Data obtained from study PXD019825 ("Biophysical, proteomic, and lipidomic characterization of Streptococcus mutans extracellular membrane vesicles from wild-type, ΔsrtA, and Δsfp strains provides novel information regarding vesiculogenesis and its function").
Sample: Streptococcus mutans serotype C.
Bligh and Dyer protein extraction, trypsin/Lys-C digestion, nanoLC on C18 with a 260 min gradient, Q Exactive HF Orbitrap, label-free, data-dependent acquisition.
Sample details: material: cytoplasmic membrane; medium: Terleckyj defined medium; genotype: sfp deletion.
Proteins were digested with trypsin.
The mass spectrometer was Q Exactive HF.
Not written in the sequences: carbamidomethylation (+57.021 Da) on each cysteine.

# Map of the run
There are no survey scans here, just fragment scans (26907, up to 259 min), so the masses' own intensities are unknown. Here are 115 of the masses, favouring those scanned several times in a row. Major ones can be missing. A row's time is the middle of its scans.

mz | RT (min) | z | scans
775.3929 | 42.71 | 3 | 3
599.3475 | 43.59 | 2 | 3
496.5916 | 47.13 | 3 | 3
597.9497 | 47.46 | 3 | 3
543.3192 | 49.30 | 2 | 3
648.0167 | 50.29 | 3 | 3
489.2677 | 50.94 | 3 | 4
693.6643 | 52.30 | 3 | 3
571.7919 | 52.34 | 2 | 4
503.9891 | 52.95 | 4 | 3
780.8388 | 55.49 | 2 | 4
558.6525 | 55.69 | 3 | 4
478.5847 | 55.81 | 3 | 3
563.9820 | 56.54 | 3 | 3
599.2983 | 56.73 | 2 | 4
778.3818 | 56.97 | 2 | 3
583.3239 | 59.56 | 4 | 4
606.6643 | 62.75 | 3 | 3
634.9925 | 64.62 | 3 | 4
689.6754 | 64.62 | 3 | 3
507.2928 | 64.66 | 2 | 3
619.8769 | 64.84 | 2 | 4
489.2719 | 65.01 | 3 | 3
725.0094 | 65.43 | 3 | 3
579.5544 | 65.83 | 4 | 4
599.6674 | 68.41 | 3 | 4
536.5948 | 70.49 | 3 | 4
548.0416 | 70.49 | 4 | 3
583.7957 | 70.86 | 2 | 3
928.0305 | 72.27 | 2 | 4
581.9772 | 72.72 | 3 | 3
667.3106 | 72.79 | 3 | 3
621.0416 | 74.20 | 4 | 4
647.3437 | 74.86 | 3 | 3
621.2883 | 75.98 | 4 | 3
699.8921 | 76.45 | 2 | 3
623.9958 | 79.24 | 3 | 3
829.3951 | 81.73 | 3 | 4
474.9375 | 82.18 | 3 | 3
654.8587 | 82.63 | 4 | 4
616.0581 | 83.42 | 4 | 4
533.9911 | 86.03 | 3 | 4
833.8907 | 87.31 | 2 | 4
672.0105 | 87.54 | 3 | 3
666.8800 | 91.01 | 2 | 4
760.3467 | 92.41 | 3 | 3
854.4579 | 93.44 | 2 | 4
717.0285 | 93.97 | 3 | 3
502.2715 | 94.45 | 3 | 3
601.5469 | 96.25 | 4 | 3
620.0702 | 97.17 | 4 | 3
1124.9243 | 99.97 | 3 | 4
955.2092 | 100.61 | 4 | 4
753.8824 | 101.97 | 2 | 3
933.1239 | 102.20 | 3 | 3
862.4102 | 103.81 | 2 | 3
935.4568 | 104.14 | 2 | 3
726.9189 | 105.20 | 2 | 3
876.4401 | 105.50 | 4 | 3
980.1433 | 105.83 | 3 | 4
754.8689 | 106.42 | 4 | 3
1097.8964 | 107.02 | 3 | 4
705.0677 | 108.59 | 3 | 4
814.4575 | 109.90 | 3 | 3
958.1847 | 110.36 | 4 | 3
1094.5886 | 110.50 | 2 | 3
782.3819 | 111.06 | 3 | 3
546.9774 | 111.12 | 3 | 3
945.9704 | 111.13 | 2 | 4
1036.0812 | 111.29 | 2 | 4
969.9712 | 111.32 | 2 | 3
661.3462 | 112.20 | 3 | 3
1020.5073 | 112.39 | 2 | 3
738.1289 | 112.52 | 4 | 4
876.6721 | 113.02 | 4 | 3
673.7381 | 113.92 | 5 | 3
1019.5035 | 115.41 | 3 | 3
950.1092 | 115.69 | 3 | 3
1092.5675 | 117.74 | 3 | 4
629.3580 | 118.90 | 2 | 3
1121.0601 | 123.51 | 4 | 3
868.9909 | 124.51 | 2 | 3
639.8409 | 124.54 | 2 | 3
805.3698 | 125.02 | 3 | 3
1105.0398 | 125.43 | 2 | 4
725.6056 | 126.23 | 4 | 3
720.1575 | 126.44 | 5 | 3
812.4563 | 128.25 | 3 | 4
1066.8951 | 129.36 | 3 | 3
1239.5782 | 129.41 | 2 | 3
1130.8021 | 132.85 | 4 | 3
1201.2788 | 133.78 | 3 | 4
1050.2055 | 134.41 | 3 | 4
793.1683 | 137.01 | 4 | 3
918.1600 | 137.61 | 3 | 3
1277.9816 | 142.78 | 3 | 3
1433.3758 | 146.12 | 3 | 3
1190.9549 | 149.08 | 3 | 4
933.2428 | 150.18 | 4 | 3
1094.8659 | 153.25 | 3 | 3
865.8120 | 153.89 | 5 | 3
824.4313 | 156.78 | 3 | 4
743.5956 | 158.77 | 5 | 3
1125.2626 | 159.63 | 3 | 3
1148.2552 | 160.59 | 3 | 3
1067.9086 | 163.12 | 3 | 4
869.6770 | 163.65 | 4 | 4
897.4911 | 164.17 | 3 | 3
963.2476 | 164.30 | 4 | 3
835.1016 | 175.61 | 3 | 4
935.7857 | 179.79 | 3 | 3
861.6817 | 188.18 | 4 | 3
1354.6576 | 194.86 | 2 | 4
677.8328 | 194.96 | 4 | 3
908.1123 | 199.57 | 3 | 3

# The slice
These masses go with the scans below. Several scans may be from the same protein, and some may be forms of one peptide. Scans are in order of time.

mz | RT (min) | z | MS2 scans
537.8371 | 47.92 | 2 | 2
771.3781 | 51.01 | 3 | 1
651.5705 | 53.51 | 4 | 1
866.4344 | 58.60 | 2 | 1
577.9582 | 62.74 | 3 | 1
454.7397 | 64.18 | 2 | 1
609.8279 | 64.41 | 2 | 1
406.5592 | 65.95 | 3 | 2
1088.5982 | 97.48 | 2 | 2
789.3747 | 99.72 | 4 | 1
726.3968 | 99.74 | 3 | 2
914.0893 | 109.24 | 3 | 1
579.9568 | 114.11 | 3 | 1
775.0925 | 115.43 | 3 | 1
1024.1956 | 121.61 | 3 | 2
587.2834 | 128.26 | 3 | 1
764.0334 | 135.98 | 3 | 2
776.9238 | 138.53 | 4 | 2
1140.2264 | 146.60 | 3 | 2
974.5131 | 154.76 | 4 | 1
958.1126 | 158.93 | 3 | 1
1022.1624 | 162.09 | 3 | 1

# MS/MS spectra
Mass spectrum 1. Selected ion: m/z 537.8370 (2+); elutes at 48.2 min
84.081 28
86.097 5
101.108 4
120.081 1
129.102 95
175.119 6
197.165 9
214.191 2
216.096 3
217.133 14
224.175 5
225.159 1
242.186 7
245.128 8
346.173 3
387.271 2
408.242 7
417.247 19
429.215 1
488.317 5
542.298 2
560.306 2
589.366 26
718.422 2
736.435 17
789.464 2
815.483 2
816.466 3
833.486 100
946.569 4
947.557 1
Ranked matches:
#1 KIPFTTLVR - 99%
What each peak is:
84.081  imm(K-NH3)
86.097  imm(L/I)
101.108  a1
120.081  imm(F)
175.119  y1
214.191  a2
217.133  internal-PF-CO
224.175  b2-H2O
225.159  b2-NH3
242.186  b2
245.128  internal-PF
346.173  internal-PFT
387.271  y3
408.242  y7-H2O++
417.247  y7++
488.317  y4
560.306  internal-PFTTL
589.366  y5
718.422  y6-H2O
736.435  y6
815.483  y7-H2O
816.466  y7-NH3
833.486  y7
946.569  y8

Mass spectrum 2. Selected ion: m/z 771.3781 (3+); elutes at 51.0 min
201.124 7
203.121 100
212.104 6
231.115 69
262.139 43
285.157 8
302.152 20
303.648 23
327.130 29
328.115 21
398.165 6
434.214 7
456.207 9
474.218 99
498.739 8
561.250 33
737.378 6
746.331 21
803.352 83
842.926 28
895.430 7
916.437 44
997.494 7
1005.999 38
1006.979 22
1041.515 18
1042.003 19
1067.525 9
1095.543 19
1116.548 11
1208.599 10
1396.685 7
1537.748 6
Ranked matches:
#1 VMAPNDPDRTVTVIGNASPDDK - 99%
What each peak is:
201.124  internal-TV
203.121  a2
212.104  internal-PN
231.115  b2
262.139  y2
285.157  internal-IGN
302.152  b3
327.130  internal-PND
328.115  internal-DPD
398.165  internal-APND
456.207  y4-H2O
474.218  y4
561.250  y5
746.331  y7
803.352  y8
842.926  y16++
916.437  y9
997.494  y10-H2O
1041.515  y20++
1116.548  y11
1396.685  b13

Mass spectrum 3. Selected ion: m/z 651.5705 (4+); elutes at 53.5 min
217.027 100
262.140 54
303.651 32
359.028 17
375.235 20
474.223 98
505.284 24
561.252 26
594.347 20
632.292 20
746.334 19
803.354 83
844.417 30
Relative to scan 2, the neutral mass is about 291.14 Da heavier. Shared peaks include that scan's y2, y4, y5, y7 and y8.
Ranked matches:
#1 FKVM(+15.99)APNDPDRTVTVIGNASPDDK - 90%
What each peak is:
262.140  y2
375.235  b3
474.223  y4
561.252  y5
632.292  y6
746.334  y7
803.354  y8
844.417  b15++

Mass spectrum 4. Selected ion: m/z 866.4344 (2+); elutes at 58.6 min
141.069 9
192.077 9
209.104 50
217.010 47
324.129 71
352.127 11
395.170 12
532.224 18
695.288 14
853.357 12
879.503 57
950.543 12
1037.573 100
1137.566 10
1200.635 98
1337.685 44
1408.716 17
Ranked matches:
#1 AHDAHYSAPIFVTFR - 99%
What each peak is:
209.104  b2
324.129  b3
395.170  b4
532.224  b5
695.288  b6
853.357  b8
879.503  y7
950.543  y8
1037.573  y9
1200.635  y10
1337.685  y11

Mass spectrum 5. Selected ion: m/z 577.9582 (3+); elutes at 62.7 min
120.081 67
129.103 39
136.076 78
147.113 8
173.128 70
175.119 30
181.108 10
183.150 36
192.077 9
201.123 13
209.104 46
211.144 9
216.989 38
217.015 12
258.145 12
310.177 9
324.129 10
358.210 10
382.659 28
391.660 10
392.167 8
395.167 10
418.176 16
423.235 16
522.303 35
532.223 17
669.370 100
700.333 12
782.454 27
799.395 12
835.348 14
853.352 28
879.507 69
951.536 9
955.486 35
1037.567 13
Same neutral mass as scan 4, at another charge, but 4 min later. The peaks in common include that scan's b2, b3, b4, b5, b8, y7 and y9.
Ranked matches:
#1 AHDAHYSAPIFVTFR - 99%
What each peak is:
120.081  imm(F)
136.076  imm(Y)
173.128  internal-VT-CO
175.119  y1
181.108  a2
183.150  internal-PI-CO
201.123  internal-VT
209.104  b2
211.144  internal-PI
324.129  b3
358.210  internal-PIF
382.659  b7-H2O++
391.660  b7++
395.167  b4
418.176  b8-H2O++
423.235  y3
522.303  y4
532.223  b5
669.370  y5
782.454  y6
835.348  b8-H2O
853.352  b8
879.507  y7
1037.567  y9

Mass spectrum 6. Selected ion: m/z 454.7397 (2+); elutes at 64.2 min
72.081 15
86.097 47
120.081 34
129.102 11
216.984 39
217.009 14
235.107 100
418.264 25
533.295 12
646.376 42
Ranked matches:
#1 DFLDTGLK - 90%
What each peak is:
86.097  imm(L/I)
120.081  imm(F)
129.102  y1-H2O
235.107  a2
418.264  y4
533.295  y5
646.376  y6

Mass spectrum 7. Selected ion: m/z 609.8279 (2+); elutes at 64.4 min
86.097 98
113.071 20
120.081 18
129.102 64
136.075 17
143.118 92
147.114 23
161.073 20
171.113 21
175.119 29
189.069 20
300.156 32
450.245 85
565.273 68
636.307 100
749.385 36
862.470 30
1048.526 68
Ranked matches:
#1 AVGELLAN(+0.98)QFR - 95%
What each peak is:
86.097  imm(L/I)
120.081  imm(F)
143.118  a2
171.113  b2
175.119  y1
300.156  internal-GEL
450.245  y3
565.273  y4
636.307  y5
749.385  y6
862.470  y7
1048.526  y9

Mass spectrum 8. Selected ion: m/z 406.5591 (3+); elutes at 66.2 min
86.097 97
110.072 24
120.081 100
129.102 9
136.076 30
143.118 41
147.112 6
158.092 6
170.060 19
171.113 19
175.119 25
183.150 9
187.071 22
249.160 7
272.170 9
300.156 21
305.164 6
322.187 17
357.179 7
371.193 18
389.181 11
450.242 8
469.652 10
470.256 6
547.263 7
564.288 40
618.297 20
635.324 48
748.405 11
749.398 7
Relative to scan 7, this peptide measures about 0.99 Da lighter. The peaks in common include that scan's b2, y1 and y3. Shifted by that mass: scan 7's y4 to 564.288, y5 to 635.324, y6 to 748.405.
Ranked matches:
#1 AVGELLANQFR - 99%
What each peak is:
86.097  imm(L/I)
120.081  imm(F)
143.118  a2
158.092  y1-NH3
171.113  b2
175.119  y1
187.071  internal-GE
300.156  internal-GEL
305.164  y2-NH3
322.187  y2
357.179  b4
450.242  y3
470.256  b5
547.263  y4-NH3
564.288  y4
618.297  y5-NH3
635.324  y5
748.405  y6

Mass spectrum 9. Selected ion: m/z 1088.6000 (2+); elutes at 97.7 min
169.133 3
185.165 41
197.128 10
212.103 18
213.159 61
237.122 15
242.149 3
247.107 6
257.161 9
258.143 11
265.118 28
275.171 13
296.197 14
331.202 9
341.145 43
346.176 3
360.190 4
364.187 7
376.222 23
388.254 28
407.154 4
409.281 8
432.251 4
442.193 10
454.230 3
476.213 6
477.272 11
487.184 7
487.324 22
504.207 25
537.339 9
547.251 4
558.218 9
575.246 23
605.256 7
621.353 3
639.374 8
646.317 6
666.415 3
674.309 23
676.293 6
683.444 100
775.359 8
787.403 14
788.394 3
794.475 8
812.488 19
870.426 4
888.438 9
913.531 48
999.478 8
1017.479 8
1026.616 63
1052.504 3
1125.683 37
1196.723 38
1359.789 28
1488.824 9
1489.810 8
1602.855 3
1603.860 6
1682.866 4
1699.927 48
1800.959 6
Ranked matches:
#1 IVYTPNEYAVLTEPVVLQK - 99%
What each peak is:
169.133  internal-PV-CO
185.165  a2
197.128  internal-PV
212.103  internal-PN
213.159  b2
237.122  internal-YT-CO
242.149  internal-LQ
247.107  internal-YT-H2O
257.161  y2-H2O
258.143  y2-NH3
265.118  internal-YT
275.171  y2
296.197  internal-PVV
341.145  internal-PNE
346.176  internal-VYT-H2O
364.187  internal-VYT
376.222  b3
388.254  y3
407.154  internal-NEY
409.281  internal-PVVL
442.193  internal-TPNE
476.213  internal-YTPN
477.272  b4
487.324  y4
504.207  internal-PNEY
537.339  internal-PVVLQ
575.246  internal-PNEYA
666.415  y6-NH3
674.309  internal-PNEYAV
683.444  y6
794.475  y7-H2O
812.488  y7
913.531  y8
1026.616  y9
1125.683  y10
1196.723  y11
1359.789  y12
1488.824  y13
1602.855  y14
1699.927  y15
1800.959  y16

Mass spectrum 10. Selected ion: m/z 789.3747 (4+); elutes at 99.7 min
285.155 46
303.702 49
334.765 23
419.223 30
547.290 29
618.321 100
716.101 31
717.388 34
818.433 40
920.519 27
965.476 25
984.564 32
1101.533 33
Ranked matches:
#1 ETGKVTNEIEWLTADEEDEFTVAQANSK - 60%
What each peak is:
419.223  y4
547.290  y5
618.321  y6
717.388  y7
818.433  y8
1101.533  b10

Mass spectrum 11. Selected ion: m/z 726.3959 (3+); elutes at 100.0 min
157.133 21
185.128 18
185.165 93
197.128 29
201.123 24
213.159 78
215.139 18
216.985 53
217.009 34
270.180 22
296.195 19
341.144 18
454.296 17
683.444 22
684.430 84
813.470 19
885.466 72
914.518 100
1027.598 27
Against scan 9, the neutral mass is about 0.98 Da heavier. Recurring here: that scan's b2. Shifted by that mass: that scan's y6 to 684.430, y7 to 813.470, y8 to 914.518, y9 to 1027.598.
Ranked matches:
#1 IVYTPNEYAVLTEPVVLQ(+0.98)K - 85%
What each peak is:
185.165  a2
197.128  internal-PV
213.159  b2
215.139  internal-LT
296.195  internal-PVV
341.144  internal-PNE
684.430  y6
813.470  y7
914.518  y8
1027.598  y9

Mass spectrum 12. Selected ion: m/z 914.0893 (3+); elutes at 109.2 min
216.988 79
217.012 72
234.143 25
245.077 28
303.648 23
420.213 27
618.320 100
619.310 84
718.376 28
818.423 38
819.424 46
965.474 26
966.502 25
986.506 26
Ranked matches:
#1 VTNEIEWLTADEEDEFTVAQAN(+0.98)SK - 85%
What each peak is:
234.143  y2
420.213  y4
619.310  y6
718.376  y7
819.424  y8
966.502  y9

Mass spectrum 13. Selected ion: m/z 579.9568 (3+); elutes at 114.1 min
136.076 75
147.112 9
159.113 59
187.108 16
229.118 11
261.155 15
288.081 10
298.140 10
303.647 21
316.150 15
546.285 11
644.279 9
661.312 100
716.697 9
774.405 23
Ranked matches:
#1 SVIDSIADYLDGDLNK - 90%
What each peak is:
136.076  imm(Y)
147.112  y1
159.113  a2
187.108  b2
229.118  internal-ID
261.155  y2
288.081  internal-DGD
298.140  internal-IDS-H2O
316.150  internal-IDS
546.285  y5
644.279  y6-NH3
661.312  y6
774.405  y7

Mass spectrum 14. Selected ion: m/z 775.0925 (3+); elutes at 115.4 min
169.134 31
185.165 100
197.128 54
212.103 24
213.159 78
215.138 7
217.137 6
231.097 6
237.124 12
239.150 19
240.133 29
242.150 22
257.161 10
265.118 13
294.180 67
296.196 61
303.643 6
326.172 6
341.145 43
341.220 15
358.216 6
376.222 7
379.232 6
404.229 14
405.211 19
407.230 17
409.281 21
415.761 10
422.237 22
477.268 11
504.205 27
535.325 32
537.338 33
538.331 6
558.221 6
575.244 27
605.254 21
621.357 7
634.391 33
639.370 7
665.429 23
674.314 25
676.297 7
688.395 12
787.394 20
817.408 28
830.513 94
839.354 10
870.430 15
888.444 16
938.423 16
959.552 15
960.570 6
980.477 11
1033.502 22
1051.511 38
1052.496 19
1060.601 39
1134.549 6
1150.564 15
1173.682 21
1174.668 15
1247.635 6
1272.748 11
Relative to scan 9, the neutral mass is about 147.07 Da heavier. The peaks in common include that scan's b2, b3 and b4. Moved by the same mass: scan 9's y2 to 422.237 (y3 here), y3 to 535.325 (y4 here), y4 to 634.391 (y5 here), y6 to 830.513 (y7 here), y7 to 959.552 (y8 here).
Ranked matches:
#1 IVYTPNEYAVLTEPVVLQKF - 99%
What each peak is:
169.134  internal-PV-CO
185.165  a2
197.128  internal-PV
212.103  internal-PN
213.159  b2
215.138  internal-LT
231.097  internal-TE
237.124  internal-YT-CO
242.150  internal-LQ
257.161  internal-QK
265.118  internal-YT
294.180  y2
296.196  internal-PVV
326.172  internal-EPV
341.145  internal-PNE
341.220  internal-VLQ
358.216  b3-H2O
376.222  b3
404.229  y3-H2O
405.211  y3-NH3
409.281  internal-PVVL
415.761  y7++
422.237  y3
477.268  b4
504.205  internal-PNEY
535.325  y4
537.338  internal-PVVLQ
575.244  internal-PNEYA
634.391  y5
665.429  internal-PVVLQK
674.314  internal-PNEYAV
817.408  b7
830.513  y7
959.552  y8
980.477  b8
1033.502  b9-H2O
1051.511  b9
1060.601  y9
1150.564  b10
1173.682  y10
1272.748  y11

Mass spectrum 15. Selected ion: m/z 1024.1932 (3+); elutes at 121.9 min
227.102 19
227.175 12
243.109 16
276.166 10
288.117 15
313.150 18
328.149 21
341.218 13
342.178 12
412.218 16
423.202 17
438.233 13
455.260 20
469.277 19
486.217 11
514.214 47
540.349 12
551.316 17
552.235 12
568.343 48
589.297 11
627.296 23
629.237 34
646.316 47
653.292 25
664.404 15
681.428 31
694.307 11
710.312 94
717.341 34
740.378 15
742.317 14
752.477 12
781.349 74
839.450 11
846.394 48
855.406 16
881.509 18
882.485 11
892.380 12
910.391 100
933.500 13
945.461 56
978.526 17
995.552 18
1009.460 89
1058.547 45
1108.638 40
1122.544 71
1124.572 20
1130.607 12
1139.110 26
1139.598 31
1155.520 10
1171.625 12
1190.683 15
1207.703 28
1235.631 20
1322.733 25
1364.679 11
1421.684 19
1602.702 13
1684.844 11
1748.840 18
Ranked matches:
#1 LLNQVIAENLVDPETGEILVEAGTEM(+15.99)TR - 99%
What each peak is:
227.102  internal-PE
227.175  b2
243.109  internal-NQ
276.166  y2
288.117  internal-ETG
328.149  internal-PET
341.218  b3
342.178  internal-NQV
423.202  y3
455.260  internal-LNQV
469.277  b4
514.214  internal-PETGE
540.349  a5
551.316  b5-NH3
568.343  b5
589.297  y5-CH4SO
627.296  internal-PETGEI
646.316  y6-CH4SO
653.292  y5
664.404  b6-NH3
681.428  b6
710.312  y6
781.349  y7
846.394  y8-CH4SO
881.509  b8
892.380  y8-H2O
910.391  y8
945.461  y9-CH4SO
978.526  b9-NH3
995.552  b9
1009.460  y9
1058.547  y10-CH4SO
1108.638  b10
1122.544  y10
1171.625  y11-CH4SO
1190.683  b11-NH3
1207.703  b11
1235.631  y11
1322.733  b12
1364.679  y12
1421.684  y13
1684.844  y16-CH4SO
1748.840  y16

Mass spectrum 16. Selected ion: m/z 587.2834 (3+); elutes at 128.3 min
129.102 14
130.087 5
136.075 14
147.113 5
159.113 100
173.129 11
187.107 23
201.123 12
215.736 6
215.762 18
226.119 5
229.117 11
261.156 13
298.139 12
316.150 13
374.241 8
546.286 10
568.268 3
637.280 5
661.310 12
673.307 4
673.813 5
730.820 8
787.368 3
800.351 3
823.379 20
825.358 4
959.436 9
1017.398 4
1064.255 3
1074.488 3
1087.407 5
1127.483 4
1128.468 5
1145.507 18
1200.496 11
Relative to scan 13, this peptide measures about 21.98 Da heavier. Recurring here: that scan's b2, y1, y2, y5 and y6.
Ranked matches:
#1 SVIDSIADYLDGDLNK and a sodium ion in place of a proton (+21.982 Da), position not fixed by the fragments - 90%
What each peak is:
129.102  y1-H2O
130.087  y1-NH3
136.075  imm(Y)
147.113  y1
159.113  a2
173.129  internal-SI-CO
187.107  b2
201.123  internal-SI
229.117  internal-ID
261.156  y2
298.139  internal-IDS-H2O
316.150  internal-IDS
374.241  y3
546.286  y5
661.310  y6
673.307  y12++
673.813  y12++ 13C
730.820  y13++
787.368  y14++
823.379  b8
1074.488  y9
1127.483  y10-H2O
1128.468  y10-NH3
1145.507  y10

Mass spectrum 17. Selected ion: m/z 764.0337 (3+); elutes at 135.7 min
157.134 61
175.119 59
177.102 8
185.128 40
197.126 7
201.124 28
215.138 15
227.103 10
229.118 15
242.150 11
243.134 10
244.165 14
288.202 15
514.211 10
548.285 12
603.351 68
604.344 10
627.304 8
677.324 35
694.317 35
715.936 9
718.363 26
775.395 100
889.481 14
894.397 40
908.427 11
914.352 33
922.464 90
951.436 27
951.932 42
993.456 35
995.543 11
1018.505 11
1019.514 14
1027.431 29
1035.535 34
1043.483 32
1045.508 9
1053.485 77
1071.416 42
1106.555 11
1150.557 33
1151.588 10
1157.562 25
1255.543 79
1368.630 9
Ranked matches:
#1 ALGFSGDDEIIDIFGDSELVR + a sodium ion in place of a proton (+21.982 Da) (site open) - 90%
What each peak is:
157.134  a2
175.119  y1
185.128  b2
201.124  internal-ID-CO
215.138  internal-EI-CO
229.118  internal-ID
242.150  b3
243.134  internal-EI
603.351  y5
718.363  y6
775.395  y7
914.352  b9
922.464  y8
951.436  y17++
951.932  y17++ 13C
1027.431  b10
1035.535  y9
1053.485  y19++
1255.543  b12
1368.630  b13

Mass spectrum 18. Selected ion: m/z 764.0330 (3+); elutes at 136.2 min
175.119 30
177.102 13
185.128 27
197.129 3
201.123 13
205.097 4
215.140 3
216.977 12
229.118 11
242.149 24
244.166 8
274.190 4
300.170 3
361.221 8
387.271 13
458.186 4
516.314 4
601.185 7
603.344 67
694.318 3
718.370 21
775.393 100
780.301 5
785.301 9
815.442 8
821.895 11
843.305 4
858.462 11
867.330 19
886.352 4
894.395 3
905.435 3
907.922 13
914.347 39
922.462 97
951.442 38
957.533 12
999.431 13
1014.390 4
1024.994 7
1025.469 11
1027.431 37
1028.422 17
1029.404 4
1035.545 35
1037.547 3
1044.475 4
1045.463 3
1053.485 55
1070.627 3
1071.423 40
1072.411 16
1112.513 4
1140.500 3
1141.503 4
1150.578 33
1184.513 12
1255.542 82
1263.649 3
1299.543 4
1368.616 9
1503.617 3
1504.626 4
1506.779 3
The same precursor as scan 17. A modification may sit on another residue here, which would move the fragments between the two sites. Shared peaks include that scan's y1, y5, y6, y7, y8, y9, y17++ and y19++.
Ranked matches:
#1 ALGFSGDDEIIDIFGDSELVR with a sodium ion in place of a proton (+21.982 Da); the site is not settled - 90%
What each peak is:
175.119  y1
177.102  internal-GF-CO
185.128  b2
201.123  internal-ID-CO
205.097  internal-GF
229.118  internal-ID
242.149  b3
274.190  y2
387.271  y3
516.314  y4
603.344  y5
718.370  y6
775.393  y7
785.301  b8
821.895  y14++
886.352  a9
905.435  y8-NH3
907.922  y16++
914.347  b9
922.462  y8
951.442  y17++
999.431  a10
1027.431  b10
1035.545  y9
1044.475  y19-H2O++
1053.485  y19++
1150.578  y10
1255.542  b12
1263.649  y11
1368.616  b13

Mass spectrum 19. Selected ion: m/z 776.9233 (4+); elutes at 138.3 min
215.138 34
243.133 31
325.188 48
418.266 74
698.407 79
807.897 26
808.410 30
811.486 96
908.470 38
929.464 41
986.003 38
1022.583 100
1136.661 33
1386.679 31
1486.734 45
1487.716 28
Ranked matches:
#1 IKEVLDLPNLIEIQTDSFKDFLDTGLK - 90%
What each peak is:
215.138  internal-IE-CO
243.133  internal-IE
325.188  internal-LPN
418.266  y4
698.407  b6
807.897  y14++
811.486  b7
908.470  y8
1022.583  b9
1486.734  y13

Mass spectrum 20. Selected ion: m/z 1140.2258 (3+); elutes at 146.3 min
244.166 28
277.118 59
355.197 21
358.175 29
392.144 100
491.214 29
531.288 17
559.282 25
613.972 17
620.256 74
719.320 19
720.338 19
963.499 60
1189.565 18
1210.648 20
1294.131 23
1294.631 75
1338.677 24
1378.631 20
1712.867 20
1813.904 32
Ranked matches:
#1 EVFEDVLPISNFTDTMELEFVGYELKEPK - 60%
What each peak is:
244.166  y2
355.197  y3-H2O
358.175  b3-H2O
392.144  internal-FED
491.214  internal-VFED
559.282  internal-PISNF
620.256  b5
719.320  b6
963.499  y8
1294.131  y22++
1338.677  y11

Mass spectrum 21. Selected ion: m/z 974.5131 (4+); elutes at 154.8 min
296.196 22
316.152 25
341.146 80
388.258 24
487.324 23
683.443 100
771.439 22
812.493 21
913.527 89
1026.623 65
Relative to scan 9, this peptide measures about 1718.84 Da heavier. Shared peaks include scan 9's y3, y4, y6, y7, y8 and y9.
Ranked matches:
#1 SVIDSIADYLDGDLNKIVYTPNEYAVLTEPVVLQK - 60%
What each peak is:
296.196  internal-PVV
316.152  internal-IDS
341.146  internal-PNE
388.258  y3
487.324  y4
683.443  y6
812.493  y7
913.527  y8
1026.623  y9

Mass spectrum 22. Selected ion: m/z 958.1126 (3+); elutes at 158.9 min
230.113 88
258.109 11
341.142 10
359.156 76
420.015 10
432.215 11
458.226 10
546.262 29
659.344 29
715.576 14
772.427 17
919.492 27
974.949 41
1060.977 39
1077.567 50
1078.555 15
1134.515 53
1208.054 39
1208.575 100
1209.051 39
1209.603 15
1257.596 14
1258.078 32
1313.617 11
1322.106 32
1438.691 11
Ranked matches:
#1 TQEVFFGDFPLMTEMGTFIINGAER with a sodium ion in place of a proton (+21.982 Da) (unlocalised) - 90%
What each peak is:
230.113  b2
258.109  internal-QE
341.142  b3-H2O
359.156  b3
432.215  y4
458.226  b4
546.262  y5
659.344  y6
772.427  y7
919.492  y8
974.949  y17++
1060.977  y19++
1077.567  y10
1134.515  y20++
1208.054  y21++
1257.596  y22++
1313.617  y23-NH3++
1322.106  y23++

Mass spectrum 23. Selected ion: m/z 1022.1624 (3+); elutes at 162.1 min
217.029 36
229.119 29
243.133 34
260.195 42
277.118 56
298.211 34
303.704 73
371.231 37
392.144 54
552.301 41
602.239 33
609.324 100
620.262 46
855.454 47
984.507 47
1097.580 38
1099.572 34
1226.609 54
Ranked matches:
#1 EVFEDVLPISNFTDTMELEFVGYELK - 90%
What each peak is:
229.119  b2
243.133  internal-EL
260.195  y2
277.118  internal-FE
371.231  y3-H2O
392.144  internal-FED
552.301  y4
602.239  b5-H2O
609.324  y5
620.262  b5
855.454  y7
984.507  y8
1097.580  y9
1226.609  y10

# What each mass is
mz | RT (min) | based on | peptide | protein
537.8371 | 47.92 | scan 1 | KIPFTTLVR | rpoB
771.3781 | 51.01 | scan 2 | VMAPNDPDRTVTVIGNASPDDK | rpoB
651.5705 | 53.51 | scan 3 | FKVM(+15.99)APNDPDRTVTVIGNASPDDK | rpoB
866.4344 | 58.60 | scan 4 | AHDAHYSAPIFVTFR | rpoB
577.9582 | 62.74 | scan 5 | AHDAHYSAPIFVTFR | rpoB
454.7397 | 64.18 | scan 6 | DFLDTGLK | rpoB
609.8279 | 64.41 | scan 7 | AVGELLAN(+0.98)QFR | rpoB
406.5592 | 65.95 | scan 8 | AVGELLANQFR | rpoB
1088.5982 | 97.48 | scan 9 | IVYTPNEYAVLTEPVVLQK | rpoB
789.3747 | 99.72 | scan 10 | ETGKVTNEIEWLTADEEDEFTVAQANSK (uncertain) | rpoB, if the peptide is right
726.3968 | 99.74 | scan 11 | IVYTPNEYAVLTEPVVLQ(+0.98)K | rpoB
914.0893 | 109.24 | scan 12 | VTNEIEWLTADEEDEFTVAQAN(+0.98)SK | rpoB
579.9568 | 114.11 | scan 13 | SVIDSIADYLDGDLNK | rpoB
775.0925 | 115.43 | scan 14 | IVYTPNEYAVLTEPVVLQKF | rpoB
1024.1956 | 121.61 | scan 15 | LLNQVIAENLVDPETGEILVEAGTEM(+15.99)TR | rpoB
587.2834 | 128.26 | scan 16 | SVIDSIADYLDGDLNK plus a sodium ion in place of a proton (+21.982 Da), site not determined | rpoB
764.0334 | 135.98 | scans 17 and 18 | ALGFSGDDEIIDIFGDSELVR with a sodium ion in place of a proton (+21.982 Da) (unlocalised) | rpoB
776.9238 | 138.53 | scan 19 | IKEVLDLPNLIEIQTDSFKDFLDTGLK | rpoB
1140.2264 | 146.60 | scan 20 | EVFEDVLPISNFTDTMELEFVGYELKEPK (uncertain) | rpoB, if the peptide is right
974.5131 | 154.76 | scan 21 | SVIDSIADYLDGDLNKIVYTPNEYAVLTEPVVLQK (uncertain) | rpoB, if the peptide is right
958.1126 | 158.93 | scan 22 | TQEVFFGDFPLMTEMGTFIINGAER with a sodium ion in place of a proton (+21.982 Da); the site is not settled | rpoB
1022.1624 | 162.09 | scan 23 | EVFEDVLPISNFTDTMELEFVGYELK | rpoB

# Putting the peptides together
- Scans 1, 2, 3, 4, 5, 6, 7, 8, 9, 11, 12, 13, 14, 15, 16, 17, 18, 19, 22 and 23: 15 peptides of DNA-directed RNA polymerase subunit beta (rpoB, Q8DS46). These scans cover residues 20-72, 83-97, 108-132, 189-218, 290-376, 415-425 and 561-584 of its 1187 residues. Scans 10, 20 and 21 may belong here too.